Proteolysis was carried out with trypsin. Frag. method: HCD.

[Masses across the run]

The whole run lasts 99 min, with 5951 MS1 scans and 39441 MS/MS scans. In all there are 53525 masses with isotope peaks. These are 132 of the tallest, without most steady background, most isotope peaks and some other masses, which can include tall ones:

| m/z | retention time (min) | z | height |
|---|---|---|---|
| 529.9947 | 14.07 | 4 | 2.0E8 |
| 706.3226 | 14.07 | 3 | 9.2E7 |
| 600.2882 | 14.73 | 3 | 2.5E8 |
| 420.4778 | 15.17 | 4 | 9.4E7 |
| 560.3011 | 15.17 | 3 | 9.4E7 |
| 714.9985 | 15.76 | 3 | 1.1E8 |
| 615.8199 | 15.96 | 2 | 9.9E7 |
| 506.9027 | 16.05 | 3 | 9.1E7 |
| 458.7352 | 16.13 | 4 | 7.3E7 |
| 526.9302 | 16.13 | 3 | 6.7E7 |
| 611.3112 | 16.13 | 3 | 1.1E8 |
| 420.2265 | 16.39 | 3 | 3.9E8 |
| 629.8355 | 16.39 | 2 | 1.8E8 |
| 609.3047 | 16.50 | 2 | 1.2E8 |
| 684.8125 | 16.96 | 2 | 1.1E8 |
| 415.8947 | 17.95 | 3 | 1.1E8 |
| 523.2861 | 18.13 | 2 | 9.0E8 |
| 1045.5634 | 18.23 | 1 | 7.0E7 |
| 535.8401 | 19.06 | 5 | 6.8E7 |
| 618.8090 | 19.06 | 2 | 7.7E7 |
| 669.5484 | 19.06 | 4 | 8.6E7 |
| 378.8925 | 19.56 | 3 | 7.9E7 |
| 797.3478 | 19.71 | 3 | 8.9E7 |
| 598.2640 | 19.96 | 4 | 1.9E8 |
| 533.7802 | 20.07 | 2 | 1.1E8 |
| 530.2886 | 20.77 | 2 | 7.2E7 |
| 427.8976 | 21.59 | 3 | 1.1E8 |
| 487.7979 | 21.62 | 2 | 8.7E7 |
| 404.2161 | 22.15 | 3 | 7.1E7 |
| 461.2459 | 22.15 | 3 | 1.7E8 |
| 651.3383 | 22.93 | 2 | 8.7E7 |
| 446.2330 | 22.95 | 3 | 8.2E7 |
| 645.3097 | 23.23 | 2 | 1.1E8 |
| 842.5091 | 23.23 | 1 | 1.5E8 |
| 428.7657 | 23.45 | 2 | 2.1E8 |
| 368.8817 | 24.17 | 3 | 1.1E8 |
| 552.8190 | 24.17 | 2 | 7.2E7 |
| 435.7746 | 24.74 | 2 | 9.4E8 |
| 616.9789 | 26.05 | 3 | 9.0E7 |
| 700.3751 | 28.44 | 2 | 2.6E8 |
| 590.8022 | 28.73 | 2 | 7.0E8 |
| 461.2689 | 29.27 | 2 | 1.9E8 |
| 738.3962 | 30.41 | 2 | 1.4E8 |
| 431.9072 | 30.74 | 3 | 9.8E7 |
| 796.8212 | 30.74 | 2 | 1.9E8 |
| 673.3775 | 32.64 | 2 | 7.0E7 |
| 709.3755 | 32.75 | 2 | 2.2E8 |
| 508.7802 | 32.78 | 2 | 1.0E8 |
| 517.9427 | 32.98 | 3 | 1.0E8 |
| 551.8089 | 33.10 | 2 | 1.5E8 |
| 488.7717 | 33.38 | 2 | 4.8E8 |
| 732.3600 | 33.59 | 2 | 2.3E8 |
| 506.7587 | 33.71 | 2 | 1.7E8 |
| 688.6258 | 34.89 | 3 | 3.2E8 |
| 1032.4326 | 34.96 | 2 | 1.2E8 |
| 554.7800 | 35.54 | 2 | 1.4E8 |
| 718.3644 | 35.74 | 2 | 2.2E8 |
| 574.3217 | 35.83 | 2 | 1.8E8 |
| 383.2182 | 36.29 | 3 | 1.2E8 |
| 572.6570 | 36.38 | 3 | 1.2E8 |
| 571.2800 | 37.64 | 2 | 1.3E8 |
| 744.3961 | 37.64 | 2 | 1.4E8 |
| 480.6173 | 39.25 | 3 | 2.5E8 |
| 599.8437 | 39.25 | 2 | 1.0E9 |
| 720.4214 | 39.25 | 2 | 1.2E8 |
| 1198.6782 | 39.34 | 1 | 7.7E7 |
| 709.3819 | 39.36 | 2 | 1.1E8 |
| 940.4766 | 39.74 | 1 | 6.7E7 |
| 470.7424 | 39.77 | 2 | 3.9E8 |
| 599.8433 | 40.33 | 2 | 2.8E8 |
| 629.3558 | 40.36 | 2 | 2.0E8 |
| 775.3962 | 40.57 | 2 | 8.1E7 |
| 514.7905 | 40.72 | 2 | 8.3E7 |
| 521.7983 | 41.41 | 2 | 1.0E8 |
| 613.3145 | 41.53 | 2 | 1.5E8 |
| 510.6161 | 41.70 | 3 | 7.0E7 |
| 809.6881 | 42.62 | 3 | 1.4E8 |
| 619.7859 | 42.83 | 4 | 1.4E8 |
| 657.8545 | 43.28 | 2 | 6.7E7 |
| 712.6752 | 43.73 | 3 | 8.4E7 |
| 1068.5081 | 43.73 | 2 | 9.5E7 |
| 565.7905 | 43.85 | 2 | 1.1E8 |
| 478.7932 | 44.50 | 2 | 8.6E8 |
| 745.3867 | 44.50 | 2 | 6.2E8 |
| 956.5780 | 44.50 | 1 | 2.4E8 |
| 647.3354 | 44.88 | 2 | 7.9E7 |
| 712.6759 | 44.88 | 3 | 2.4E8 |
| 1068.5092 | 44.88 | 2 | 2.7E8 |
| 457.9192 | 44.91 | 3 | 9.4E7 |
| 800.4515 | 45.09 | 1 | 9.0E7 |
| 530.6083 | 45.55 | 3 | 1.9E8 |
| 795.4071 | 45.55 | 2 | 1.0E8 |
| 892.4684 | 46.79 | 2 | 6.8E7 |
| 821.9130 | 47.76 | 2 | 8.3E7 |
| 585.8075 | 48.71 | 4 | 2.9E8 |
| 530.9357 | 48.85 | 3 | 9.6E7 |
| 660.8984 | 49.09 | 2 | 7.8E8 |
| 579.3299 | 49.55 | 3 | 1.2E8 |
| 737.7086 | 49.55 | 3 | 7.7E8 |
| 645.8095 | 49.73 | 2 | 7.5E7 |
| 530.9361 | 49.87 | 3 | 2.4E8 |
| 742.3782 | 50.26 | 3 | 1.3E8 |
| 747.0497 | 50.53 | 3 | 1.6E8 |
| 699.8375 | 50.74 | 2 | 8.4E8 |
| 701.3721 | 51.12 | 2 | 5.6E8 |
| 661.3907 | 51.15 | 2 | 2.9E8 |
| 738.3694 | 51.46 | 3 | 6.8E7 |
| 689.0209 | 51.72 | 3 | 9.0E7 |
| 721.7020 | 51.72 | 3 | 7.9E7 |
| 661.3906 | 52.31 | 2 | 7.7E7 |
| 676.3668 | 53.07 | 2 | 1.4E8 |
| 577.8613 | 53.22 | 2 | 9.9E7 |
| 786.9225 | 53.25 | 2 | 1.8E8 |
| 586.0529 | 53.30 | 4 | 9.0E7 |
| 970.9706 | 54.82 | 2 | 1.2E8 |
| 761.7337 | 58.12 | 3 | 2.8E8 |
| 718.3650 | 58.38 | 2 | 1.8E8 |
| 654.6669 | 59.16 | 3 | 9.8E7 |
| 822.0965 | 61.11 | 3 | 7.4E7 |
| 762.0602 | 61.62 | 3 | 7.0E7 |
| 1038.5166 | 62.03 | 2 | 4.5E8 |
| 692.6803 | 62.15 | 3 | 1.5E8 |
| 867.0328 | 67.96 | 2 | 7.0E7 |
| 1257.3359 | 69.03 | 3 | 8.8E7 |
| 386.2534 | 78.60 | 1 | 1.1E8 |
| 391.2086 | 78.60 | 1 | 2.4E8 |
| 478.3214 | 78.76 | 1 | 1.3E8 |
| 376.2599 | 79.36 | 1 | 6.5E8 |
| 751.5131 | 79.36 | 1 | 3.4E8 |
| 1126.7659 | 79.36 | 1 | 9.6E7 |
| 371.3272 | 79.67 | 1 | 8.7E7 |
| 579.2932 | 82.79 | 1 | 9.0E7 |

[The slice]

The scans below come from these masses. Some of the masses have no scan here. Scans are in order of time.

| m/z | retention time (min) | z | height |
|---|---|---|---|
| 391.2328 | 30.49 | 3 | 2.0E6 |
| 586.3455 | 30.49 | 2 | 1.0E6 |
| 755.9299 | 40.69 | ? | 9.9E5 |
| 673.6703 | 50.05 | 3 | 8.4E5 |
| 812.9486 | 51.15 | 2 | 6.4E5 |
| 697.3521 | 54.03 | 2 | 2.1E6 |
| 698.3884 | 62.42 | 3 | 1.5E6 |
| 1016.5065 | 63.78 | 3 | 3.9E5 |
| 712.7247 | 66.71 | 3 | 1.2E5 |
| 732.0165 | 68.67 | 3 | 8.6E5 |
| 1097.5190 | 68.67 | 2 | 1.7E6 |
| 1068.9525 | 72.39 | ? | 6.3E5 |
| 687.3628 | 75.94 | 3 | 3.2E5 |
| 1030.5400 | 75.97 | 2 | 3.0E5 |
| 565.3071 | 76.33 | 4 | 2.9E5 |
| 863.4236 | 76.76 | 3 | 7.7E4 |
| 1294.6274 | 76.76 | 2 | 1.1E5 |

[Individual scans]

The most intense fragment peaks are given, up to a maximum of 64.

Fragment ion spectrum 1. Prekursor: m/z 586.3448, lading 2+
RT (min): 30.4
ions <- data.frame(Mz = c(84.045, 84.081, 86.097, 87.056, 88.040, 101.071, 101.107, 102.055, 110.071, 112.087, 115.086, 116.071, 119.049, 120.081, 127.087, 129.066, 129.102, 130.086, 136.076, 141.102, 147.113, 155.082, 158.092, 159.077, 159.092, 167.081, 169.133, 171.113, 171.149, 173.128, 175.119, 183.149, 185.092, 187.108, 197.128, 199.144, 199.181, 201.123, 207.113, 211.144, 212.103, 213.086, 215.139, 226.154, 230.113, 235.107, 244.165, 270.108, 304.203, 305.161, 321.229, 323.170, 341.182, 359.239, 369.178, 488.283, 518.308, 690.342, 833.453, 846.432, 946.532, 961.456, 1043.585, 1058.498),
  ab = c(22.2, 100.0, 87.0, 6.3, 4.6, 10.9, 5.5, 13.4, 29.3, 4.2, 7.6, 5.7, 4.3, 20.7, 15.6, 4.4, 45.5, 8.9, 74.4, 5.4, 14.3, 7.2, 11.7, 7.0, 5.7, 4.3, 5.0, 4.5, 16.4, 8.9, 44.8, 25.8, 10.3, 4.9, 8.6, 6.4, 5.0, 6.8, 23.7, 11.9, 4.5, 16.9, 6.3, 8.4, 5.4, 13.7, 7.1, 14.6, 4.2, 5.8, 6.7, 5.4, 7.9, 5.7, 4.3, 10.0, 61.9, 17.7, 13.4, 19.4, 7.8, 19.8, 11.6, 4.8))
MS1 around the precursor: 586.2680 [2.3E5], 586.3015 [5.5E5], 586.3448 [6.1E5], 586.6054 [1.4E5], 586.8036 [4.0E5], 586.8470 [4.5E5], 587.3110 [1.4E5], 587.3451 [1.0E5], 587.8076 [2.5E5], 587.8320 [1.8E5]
Leading candidate: KPLTVDPVFR
Probability correct: 99%
Other possibilities: nothing close
Peaks accounted for: 84.081 [immonium K-17] | 86.097 [immonium L/I] | 518.308 [y4] | 175.119 [y1] | 120.081 [immonium F] | 833.453 [y7] | 158.092 [y1-17] | 1043.585 [y9] | 226.154 [b2] | 946.532 [y8] | 321.229 [b3-18] | 305.161 [y2-17] | 101.107 [a1] | 88.040 [immonium D] | 112.087 [immonium R-17]
Probably co-isolated: LPDGVSDEALR, charge 2, m/z 586.30; its peaks: 211.144 [b2] | 359.239 [y3] | 488.283 [y4] | 690.342 [y6] | 846.432 [y8] | 961.456 [y9]

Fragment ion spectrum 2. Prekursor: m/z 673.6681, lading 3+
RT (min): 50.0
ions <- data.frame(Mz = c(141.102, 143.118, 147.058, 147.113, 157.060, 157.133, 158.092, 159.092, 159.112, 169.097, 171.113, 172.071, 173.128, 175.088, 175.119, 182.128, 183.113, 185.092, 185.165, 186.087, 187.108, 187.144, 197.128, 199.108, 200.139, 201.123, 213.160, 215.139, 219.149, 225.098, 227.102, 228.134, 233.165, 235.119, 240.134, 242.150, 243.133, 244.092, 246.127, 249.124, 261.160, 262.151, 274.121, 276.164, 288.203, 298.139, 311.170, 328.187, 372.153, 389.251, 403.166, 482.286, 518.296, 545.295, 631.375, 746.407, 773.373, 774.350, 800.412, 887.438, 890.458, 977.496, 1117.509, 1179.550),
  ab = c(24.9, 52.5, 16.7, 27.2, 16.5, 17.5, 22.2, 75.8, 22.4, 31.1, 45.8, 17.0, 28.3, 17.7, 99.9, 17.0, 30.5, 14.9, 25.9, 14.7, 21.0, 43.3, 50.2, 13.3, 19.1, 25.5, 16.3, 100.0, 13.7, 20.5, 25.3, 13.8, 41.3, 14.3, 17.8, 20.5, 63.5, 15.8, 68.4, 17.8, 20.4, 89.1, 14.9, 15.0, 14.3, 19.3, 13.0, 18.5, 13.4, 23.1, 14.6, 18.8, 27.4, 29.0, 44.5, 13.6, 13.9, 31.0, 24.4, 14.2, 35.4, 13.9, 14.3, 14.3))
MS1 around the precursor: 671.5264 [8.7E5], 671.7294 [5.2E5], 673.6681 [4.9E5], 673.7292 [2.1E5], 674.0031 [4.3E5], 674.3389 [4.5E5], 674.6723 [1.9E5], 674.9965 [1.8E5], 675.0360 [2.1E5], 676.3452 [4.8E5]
Leading candidate: EILEANGLDSSGSDLEITR
Probability correct: 99%
Other possibilities: nothing close
Peaks accounted for: 215.139 [a2] | 175.119 [y1] | 243.133 [b2] | 631.375 [y5] | 890.458 [y8] | 518.296 [y4] | 389.251 [y3] | 158.092 [y1-17] | 276.164 [y2] | 1179.550 [y11] | 977.496 [y9] | 746.407 [y6] | 372.153 [internal EANG]

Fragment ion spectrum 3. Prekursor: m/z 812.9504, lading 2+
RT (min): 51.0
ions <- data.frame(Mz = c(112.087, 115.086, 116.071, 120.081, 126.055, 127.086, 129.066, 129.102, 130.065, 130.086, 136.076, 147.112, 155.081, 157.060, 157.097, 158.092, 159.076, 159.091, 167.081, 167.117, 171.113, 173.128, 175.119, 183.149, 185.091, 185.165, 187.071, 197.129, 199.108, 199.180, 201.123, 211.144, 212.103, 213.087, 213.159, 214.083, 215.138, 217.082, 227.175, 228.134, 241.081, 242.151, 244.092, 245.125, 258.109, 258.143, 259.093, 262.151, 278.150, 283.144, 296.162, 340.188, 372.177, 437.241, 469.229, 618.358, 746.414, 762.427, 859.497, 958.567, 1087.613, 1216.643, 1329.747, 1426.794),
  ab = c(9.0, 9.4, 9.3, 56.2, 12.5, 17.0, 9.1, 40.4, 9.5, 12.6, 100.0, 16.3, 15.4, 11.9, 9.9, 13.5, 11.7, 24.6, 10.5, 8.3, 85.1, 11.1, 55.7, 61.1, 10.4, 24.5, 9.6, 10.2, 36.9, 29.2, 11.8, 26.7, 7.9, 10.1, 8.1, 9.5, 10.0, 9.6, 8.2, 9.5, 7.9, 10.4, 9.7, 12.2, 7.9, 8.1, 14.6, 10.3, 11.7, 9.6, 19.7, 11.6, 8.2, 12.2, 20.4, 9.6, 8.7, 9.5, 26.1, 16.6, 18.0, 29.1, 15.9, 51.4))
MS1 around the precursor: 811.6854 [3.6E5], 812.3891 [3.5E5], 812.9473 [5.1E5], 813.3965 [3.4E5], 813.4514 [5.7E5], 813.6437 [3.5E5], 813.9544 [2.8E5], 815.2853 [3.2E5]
Leading candidate: TPPIEEVIQTGVVSR
Probability correct: 99%
Other possibilities: nothing close
Peaks accounted for: 171.113 [a2] | 175.119 [y1] | 1426.794 [y13] | 199.108 [b2] | 1216.643 [y11] | 859.497 [y8] | 469.229 [internal PIEE] | 296.162 [b3] | 1087.613 [y10] | 958.567 [y9] | 1329.747 [y12] | 158.092 [y1-17] | 437.241 [internal PPIE] | 245.125 [y2-17] | 278.150 [b3-18] | 340.188 [internal PIE] | 262.151 [y2] | 618.358 [y6] | 762.427 [y14^2] | 112.087 [immonium R-17] | 746.414 [y7] | 372.177 [internal IEE] | 258.143 [internal TGV]

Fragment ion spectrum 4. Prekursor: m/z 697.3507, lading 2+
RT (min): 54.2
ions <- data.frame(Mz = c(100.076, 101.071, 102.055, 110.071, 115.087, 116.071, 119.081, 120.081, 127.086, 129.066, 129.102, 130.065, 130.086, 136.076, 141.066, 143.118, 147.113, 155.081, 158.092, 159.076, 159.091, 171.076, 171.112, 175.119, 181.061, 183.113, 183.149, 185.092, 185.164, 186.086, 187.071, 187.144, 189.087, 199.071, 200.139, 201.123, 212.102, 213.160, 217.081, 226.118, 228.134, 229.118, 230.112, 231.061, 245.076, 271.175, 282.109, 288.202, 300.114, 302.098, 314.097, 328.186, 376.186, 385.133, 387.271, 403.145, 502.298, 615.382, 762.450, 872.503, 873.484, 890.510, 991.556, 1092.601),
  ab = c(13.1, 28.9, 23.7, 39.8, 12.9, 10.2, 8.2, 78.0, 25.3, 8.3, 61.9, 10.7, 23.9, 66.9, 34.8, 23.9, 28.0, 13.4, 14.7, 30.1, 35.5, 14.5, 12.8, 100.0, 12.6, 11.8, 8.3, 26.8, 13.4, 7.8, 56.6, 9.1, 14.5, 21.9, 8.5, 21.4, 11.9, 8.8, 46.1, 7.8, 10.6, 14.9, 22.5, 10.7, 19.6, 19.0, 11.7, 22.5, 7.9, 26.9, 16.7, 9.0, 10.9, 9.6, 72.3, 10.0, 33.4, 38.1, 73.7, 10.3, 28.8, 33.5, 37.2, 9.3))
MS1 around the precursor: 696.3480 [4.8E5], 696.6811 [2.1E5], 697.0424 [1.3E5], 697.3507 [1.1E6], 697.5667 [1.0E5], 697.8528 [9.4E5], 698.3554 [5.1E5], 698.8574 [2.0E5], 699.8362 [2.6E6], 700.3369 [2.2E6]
Leading candidate: ADDTTQFLDVIR
Probability correct: 99%
Other possibilities: nothing close
Peaks accounted for: 175.119 [y1] | 120.081 [immonium F] | 762.450 [y6] | 387.271 [y3] | 187.071 [b2] | 217.081 [internal DT] | 615.382 [y5] | 991.556 [y8] | 890.510 [y7] | 502.298 [y4] | 159.076 [a2] | 101.071 [immonium Q] | 873.484 [y7-17] | 302.098 [b3] | 230.112 [internal TQ] | 288.202 [y2] | 199.071 [internal DT-18] | 201.123 [internal LD-28] | 271.175 [y2-17] | 229.118 [internal LD] | 158.092 [y1-17] | 189.087 [internal DT-28] | 185.164 [internal VI-28] | 212.102 [internal TQ-18] | 376.186 [internal FLD] | 231.061 [internal DD] | 872.503 [y7-18] | 403.145 [b4] | 385.133 [b4-18] | 1092.601 [y9] | 328.186 [internal LDV] | 213.160 [internal VI]

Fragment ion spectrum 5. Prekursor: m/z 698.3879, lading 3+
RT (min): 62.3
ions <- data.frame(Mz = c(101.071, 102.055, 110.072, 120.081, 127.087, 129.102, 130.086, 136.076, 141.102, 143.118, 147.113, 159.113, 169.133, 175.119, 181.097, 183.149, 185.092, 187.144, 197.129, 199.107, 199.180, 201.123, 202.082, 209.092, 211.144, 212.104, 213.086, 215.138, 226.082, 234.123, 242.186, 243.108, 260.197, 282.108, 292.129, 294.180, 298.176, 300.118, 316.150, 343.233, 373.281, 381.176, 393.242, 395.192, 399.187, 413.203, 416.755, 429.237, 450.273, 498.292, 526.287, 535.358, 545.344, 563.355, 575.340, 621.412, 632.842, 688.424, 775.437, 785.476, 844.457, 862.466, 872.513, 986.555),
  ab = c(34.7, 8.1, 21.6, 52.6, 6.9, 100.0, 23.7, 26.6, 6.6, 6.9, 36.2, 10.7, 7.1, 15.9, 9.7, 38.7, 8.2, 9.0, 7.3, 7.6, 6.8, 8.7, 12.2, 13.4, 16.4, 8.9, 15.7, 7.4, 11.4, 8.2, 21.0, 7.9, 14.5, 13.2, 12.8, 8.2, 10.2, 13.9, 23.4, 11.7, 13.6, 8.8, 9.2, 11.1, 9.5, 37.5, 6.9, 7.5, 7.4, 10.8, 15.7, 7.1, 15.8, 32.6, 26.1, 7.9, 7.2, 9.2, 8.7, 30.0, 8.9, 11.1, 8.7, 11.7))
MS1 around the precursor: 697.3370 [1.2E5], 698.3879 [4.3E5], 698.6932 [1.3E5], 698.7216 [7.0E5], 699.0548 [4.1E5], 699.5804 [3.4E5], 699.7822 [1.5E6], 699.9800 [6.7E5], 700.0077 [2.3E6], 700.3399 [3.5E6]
Leading candidate: EPIKLPDSVQNSPISDLLK
Probability correct: 90%
Other possibilities: nothing close
Peaks accounted for: 129.102 [y1-18] | 413.203 [internal LPDS] | 147.113 [y1] | 101.071 [immonium Q] | 563.355 [b5-18] | 785.476 [y7] | 575.340 [y5] | 130.086 [y1-17] | 316.150 [internal ISD] | 242.186 [y2-18] | 526.287 [internal PISDL] | 260.197 [y2] | 300.118 [internal PDS] | 373.281 [y3] | 209.092 [b2-18] | 282.108 [internal PDS-18] | 986.555 [y9] | 862.466 [b8-18] | 298.176 [internal SPI] | 399.187 [internal PDSV] | 688.424 [y6] | 393.242 [y7^2] | 187.144 [y3^2] | 775.437 [b7-18] | 872.513 [y8] | 102.055 [a1] | 199.107 [a2] | 429.237 [internal ISDL] | 450.273 [b4-18]

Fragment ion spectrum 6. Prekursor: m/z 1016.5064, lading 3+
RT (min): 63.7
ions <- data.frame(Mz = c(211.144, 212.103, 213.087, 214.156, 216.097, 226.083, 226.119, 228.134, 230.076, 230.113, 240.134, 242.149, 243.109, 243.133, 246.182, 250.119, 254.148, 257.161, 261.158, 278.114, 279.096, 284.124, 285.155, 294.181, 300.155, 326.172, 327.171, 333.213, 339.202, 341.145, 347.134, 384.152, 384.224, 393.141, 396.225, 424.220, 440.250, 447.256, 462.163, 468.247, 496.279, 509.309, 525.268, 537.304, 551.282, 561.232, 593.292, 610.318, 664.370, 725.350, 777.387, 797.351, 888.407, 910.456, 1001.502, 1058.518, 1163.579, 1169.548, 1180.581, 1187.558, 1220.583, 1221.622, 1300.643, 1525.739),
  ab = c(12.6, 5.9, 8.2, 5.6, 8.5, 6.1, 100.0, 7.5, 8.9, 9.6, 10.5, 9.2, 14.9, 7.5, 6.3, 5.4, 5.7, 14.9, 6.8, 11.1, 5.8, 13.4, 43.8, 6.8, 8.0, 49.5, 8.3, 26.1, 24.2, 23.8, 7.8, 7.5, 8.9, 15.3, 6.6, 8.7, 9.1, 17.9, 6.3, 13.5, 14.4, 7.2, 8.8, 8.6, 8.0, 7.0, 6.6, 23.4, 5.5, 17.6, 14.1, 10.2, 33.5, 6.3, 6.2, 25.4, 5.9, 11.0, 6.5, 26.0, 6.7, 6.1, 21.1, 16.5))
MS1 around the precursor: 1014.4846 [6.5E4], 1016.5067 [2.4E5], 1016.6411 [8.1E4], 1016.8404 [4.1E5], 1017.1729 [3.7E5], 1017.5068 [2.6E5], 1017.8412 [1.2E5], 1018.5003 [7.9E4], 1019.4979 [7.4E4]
Leading candidate: GNIVGLNQNTGEPIDPQIEGIYDNYSVK
Probability correct: 99%
Other possibilities: nothing close
Peaks accounted for: 326.172 [internal PID] | 285.155 [b3] | 888.407 [y7] | 333.213 [y3] | 1187.558 [y10] | 1058.518 [y9] | 339.202 [internal PQI] | 341.145 [internal DPQ] | 610.318 [y5] | 1300.643 [y11] | 725.350 [y6] | 1525.739 [y13] | 393.141 [internal YDN] | 257.161 [a3] | 496.279 [y4] | 468.247 [internal PQIE] | 284.124 [internal GEP] | 1169.548 [y10-18] | 384.224 [b4] | 525.268 [internal PQIEG] | 424.220 [b5-17] | 537.304 [b6-17] | 551.282 [internal PIDPQ] | 300.155 [internal IEG] | 593.292 [y5-17] | 246.182 [y2] | 1001.502 [y8] | 664.370 [internal PIDPQI]

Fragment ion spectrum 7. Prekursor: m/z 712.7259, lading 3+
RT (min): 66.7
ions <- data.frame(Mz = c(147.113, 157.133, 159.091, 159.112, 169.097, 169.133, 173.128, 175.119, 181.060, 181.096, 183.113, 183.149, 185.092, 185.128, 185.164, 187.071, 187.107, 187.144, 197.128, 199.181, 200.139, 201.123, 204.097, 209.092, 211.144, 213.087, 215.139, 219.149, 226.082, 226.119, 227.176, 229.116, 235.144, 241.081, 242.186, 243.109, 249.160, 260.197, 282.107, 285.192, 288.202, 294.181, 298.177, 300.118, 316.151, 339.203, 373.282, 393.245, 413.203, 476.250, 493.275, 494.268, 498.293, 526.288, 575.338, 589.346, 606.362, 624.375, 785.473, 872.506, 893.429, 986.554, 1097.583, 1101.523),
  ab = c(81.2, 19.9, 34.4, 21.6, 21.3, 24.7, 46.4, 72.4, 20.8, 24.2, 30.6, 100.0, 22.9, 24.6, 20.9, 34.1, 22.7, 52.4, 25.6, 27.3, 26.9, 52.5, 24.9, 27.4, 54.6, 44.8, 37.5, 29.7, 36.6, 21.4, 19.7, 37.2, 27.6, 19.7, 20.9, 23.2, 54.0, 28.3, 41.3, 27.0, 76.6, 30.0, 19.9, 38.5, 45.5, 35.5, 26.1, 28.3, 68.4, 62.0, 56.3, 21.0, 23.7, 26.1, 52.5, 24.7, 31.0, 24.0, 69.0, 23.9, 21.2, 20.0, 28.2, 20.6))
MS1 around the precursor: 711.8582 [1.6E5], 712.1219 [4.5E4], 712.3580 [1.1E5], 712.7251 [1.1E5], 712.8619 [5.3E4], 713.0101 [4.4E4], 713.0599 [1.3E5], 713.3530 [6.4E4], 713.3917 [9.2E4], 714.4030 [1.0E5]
Leading candidate: EPIK(carb)LPDSVQNSPISDLLK
Probability correct: 40%
Other possibilities: nothing close
Peaks accounted for: 147.113 [y1] | 785.473 [y7] | 413.203 [internal LPDS] | 493.275 [b4-18] | 575.338 [y5] | 187.144 [y3^2] | 316.151 [internal ISD] | 282.107 [internal PDS-18] | 300.118 [internal PDS] | 606.362 [b5-18] | 260.197 [y2] | 393.245 [y7^2] | 1097.583 [y10-17] | 209.092 [b2-18] | 526.288 [internal PISDL] | 373.282 [y3] | 624.375 [b5] | 872.506 [y8] | 494.268 [b4-17] | 242.186 [y2-18] | 986.554 [y9] | 298.177 [internal SPI]

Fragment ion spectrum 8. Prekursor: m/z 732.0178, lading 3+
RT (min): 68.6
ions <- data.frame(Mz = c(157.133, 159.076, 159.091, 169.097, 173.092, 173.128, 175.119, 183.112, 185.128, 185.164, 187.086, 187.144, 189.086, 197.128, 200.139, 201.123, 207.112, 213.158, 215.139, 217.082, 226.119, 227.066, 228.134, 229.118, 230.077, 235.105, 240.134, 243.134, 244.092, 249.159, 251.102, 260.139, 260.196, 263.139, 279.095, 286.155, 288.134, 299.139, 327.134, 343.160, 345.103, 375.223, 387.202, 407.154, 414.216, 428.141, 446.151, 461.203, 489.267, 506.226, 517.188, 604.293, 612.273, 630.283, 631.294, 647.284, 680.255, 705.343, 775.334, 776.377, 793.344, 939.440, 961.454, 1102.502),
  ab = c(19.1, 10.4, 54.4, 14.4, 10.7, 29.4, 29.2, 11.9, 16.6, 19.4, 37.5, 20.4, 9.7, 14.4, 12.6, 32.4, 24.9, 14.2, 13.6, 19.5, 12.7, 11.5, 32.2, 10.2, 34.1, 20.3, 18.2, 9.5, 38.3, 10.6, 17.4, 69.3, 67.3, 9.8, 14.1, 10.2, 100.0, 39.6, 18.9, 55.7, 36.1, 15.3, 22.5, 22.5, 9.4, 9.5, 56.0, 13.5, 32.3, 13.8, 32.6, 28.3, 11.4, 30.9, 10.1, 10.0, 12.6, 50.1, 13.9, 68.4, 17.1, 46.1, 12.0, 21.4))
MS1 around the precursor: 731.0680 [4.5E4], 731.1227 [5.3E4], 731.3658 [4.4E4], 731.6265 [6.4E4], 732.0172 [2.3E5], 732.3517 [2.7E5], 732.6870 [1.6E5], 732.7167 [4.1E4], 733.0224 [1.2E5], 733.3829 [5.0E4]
Leading candidate: TWVQDYVSLYYATDNDIK
Probability correct: 99%
Other possibilities: nothing close
Peaks accounted for: 288.134 [b2] | 260.139 [a2] | 776.377 [y7] | 260.196 [y2] | 446.151 [internal TDND] | 343.160 [internal VQD] | 159.091 [immonium W] | 705.343 [y6] | 939.440 [y8] | 299.139 [internal YY-28] | 244.092 [internal QD] | 345.103 [internal DND] | 230.077 [internal DN] | 201.123 [internal SL] | 489.267 [y4] | 228.134 [internal VQ] | 630.283 [b5] | 173.128 [internal SL-28] | 604.293 [y5] | 387.202 [b3] | 407.154 [internal QDY] | 1102.502 [y9] | 217.082 [internal TD] | 327.134 [internal YY] | 251.102 [internal DY-28] | 793.344 [b6] | 375.223 [y3] | 279.095 [internal DY] | 775.334 [b6-18] | 506.226 [internal VQDY] | 200.139 [internal VQ-28] | 183.112 [internal SL-18] | 612.273 [b5-18] | 173.092 [internal AT] | 229.118 [internal DI] | 286.155 [internal WV] | 263.139 [internal YV] | 189.086 [internal TD-28] | 414.216 [internal WVQ]

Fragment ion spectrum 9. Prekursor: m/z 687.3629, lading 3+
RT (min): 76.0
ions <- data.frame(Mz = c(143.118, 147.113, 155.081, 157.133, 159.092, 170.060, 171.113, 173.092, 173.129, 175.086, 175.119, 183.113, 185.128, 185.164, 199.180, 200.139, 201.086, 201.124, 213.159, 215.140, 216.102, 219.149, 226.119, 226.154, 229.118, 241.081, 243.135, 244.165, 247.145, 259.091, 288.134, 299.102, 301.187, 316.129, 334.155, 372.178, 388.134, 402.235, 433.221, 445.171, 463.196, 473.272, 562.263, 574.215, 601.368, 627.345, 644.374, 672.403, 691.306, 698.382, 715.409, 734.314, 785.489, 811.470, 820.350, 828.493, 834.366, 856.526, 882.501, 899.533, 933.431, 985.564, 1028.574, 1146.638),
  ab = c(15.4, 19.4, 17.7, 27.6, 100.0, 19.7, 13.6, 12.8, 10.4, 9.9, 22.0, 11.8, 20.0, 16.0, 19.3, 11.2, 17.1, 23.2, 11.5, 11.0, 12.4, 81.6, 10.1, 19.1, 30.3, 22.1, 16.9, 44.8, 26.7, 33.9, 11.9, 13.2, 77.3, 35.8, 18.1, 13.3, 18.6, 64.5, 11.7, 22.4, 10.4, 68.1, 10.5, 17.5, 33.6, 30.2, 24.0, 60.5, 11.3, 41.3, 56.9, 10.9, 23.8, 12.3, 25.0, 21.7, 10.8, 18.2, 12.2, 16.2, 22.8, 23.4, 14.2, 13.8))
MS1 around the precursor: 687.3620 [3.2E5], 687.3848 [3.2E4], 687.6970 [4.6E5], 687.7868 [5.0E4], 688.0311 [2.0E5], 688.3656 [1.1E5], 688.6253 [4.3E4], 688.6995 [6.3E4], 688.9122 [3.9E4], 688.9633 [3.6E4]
Leading candidate: VFWEEELVEAIAK(carb)ATGPK
Probability correct: 90%
Other possibilities: nothing close
Peaks accounted for: 159.092 [immonium W] | 219.149 [a2] | 301.187 [y3] | 473.272 [y5] | 402.235 [y4] | 715.409 [y7] | 244.165 [y2] | 698.382 [y7-17] | 316.129 [internal WE] | 259.091 [internal EE] | 229.118 [internal VE] | 627.345 [y6-17] | 157.133 [internal AI-28] | 247.145 [b2] | 820.350 [b6] | 644.374 [y6] | 201.124 [internal VE-28] | 933.431 [b7] | 445.171 [internal WEE] | 241.081 [internal EE-18] | 828.493 [y8] | 185.128 [internal AI] | 147.113 [y1] | 226.154 [y2-18] | 388.134 [internal EEE] | 334.155 [internal FW] | 155.081 [internal GP] | 574.215 [internal WEEE] | 201.086 [internal EA] | 243.135 [internal EL] | 899.533 [y9] | 185.164 [internal LV-28] | 1028.574 [y10] | 372.178 [internal EEL] | 173.092 [internal AT] | 811.470 [y8-17] | 882.501 [y9-17] | 288.134 [internal WE-28] | 433.221 [b3] | 213.159 [internal LV] | 691.306 [b5] | 215.140 [internal EL-28] | 562.263 [b4] | 463.196 [internal FWE]

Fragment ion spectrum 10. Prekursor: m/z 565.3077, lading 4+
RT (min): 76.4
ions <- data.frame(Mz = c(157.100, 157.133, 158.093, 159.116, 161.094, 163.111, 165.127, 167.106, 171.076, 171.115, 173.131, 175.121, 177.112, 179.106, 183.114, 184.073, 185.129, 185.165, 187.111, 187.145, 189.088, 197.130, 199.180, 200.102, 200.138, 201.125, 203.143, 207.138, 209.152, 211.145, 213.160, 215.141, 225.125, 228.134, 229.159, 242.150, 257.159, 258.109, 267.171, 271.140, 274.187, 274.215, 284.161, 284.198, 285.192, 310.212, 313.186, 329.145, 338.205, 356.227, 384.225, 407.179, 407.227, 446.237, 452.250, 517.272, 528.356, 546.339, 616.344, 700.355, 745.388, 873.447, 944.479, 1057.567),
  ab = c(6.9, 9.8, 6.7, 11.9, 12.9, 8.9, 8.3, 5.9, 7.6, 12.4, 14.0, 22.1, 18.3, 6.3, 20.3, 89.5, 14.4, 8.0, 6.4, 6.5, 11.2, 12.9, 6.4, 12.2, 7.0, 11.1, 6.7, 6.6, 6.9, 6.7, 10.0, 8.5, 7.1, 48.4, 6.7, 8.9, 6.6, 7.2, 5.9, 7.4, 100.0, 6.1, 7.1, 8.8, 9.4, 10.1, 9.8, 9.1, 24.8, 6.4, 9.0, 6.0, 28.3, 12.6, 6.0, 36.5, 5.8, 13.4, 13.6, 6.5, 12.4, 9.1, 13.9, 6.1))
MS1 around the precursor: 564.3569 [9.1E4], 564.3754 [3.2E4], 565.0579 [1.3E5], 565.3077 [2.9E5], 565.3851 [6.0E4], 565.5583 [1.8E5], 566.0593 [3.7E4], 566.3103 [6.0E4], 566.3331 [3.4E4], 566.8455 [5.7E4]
Leading candidate: STLTDSLVAAAGIIAQEVAGDVR isolated at M+1
Probability correct: 90%
Other possibilities: nothing close
Peaks accounted for: 274.187 [y2] | 228.134 [internal VAG] | 517.272 [y5] | 175.121 [y1] | 944.479 [y9] | 616.344 [y6] | 161.094 [a2] | 446.237 [y4] | 745.388 [y7] | 200.102 [internal AAG] | 189.088 [b2] | 313.186 [internal IAQ] | 873.447 [y8] | 329.145 [internal AQE] | 242.150 [internal VAA] | 284.198 [internal LVA] | 171.076 [b2-18] | 271.140 [internal AAAG] | 284.161 [b3-18] | 158.093 [y1-17] | 257.159 [y2-17] | 700.355 [b7-18] | 1057.567 [y10]

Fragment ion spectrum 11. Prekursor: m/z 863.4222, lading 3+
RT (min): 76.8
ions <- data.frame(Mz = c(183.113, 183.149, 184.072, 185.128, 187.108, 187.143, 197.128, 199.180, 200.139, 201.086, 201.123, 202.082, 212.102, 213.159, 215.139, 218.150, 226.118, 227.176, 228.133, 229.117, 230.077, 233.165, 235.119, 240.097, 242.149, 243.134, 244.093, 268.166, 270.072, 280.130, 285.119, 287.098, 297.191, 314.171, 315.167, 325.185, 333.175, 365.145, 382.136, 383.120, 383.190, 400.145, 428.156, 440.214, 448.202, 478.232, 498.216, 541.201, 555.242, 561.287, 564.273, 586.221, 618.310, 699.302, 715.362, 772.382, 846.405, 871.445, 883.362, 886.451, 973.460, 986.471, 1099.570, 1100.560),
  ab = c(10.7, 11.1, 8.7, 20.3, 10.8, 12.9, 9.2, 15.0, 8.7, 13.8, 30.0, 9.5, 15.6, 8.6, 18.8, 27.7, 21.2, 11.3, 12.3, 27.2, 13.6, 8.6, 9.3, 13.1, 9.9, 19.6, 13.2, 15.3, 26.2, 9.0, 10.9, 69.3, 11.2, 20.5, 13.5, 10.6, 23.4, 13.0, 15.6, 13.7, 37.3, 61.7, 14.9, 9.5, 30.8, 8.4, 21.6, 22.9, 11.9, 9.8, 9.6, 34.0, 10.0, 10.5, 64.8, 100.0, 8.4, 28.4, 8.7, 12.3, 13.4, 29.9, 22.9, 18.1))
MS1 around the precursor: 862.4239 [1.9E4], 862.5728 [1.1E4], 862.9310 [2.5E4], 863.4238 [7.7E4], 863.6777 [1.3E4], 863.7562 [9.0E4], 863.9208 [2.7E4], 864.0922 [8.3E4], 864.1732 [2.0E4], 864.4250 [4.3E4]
Leading candidate: (ac)-AGNDWLNSYLEAILDVGPGLDDAK
Probability correct: 99%
Other possibilities: nothing close
Peaks accounted for: 772.382 [y8] | 287.098 [internal GND] | 715.362 [y7] | 400.145 [b4] | 383.190 [internal PGLD] | 586.221 [b5] | 448.202 [y4] | 201.123 [y2-17] | 986.471 [y10] | 871.445 [y9] | 218.150 [y2] | 229.117 [internal LD] | 333.175 [y3] | 1099.570 [y11] | 498.216 [internal PGLDD] | 314.171 [internal LEA] | 185.128 [internal AI] | 243.134 [internal LE] | 215.139 [internal LE-28] | 382.136 [b4-18] | 212.102 [internal GPG] | 268.166 [internal PGL] | 199.180 [internal IL-28] | 201.086 [internal EA] | 383.120 [b4-17] | 230.077 [internal ND] | 315.167 [y3-18] | 365.145 [internal NSY] | 228.133 [internal LN] | 227.176 [internal IL] | 285.119 [b3] | 325.185 [internal GPGL] | 699.302 [b6] | 618.310 [y6] | 561.287 [y5] | 202.082 [internal NS] | 184.072 [internal NS-18] | 200.139 [y2-18] | 883.362 [b8-17] | 478.232 [internal LNSY]

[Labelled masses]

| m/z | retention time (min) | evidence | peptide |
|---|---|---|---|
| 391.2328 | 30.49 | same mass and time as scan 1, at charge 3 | KPLTVDPVFR |
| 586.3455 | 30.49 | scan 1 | KPLTVDPVFR |
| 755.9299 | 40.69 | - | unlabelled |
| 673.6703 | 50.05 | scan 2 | EILEANGLDSSGSDLEITR |
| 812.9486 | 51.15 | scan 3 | TPPIEEVIQTGVVSR |
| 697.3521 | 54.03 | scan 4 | ADDTTQFLDVIR |
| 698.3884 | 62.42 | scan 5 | EPIKLPDSVQNSPISDLLK |
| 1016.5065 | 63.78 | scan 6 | GNIVGLNQNTGEPIDPQIEGIYDNYSVK |
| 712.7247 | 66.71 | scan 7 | EPIK(carb)LPDSVQNSPISDLLK (only a guess) |
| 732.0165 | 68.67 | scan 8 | TWVQDYVSLYYATDNDIK |
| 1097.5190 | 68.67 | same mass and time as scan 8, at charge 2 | TWVQDYVSLYYATDNDIK |
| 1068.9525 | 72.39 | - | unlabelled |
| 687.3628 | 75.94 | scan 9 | VFWEEELVEAIAK(carb)ATGPK |
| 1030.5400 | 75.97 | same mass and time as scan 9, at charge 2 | VFWEEELVEAIAK(carb)ATGPK |
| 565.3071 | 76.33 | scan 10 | STLTDSLVAAAGIIAQEVAGDVR isolated at M+1 |
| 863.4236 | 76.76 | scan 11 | (ac)-AGNDWLNSYLEAILDVGPGLDDAK |
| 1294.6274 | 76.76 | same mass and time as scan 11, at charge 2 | (ac)-AGNDWLNSYLEAILDVGPGLDDAK |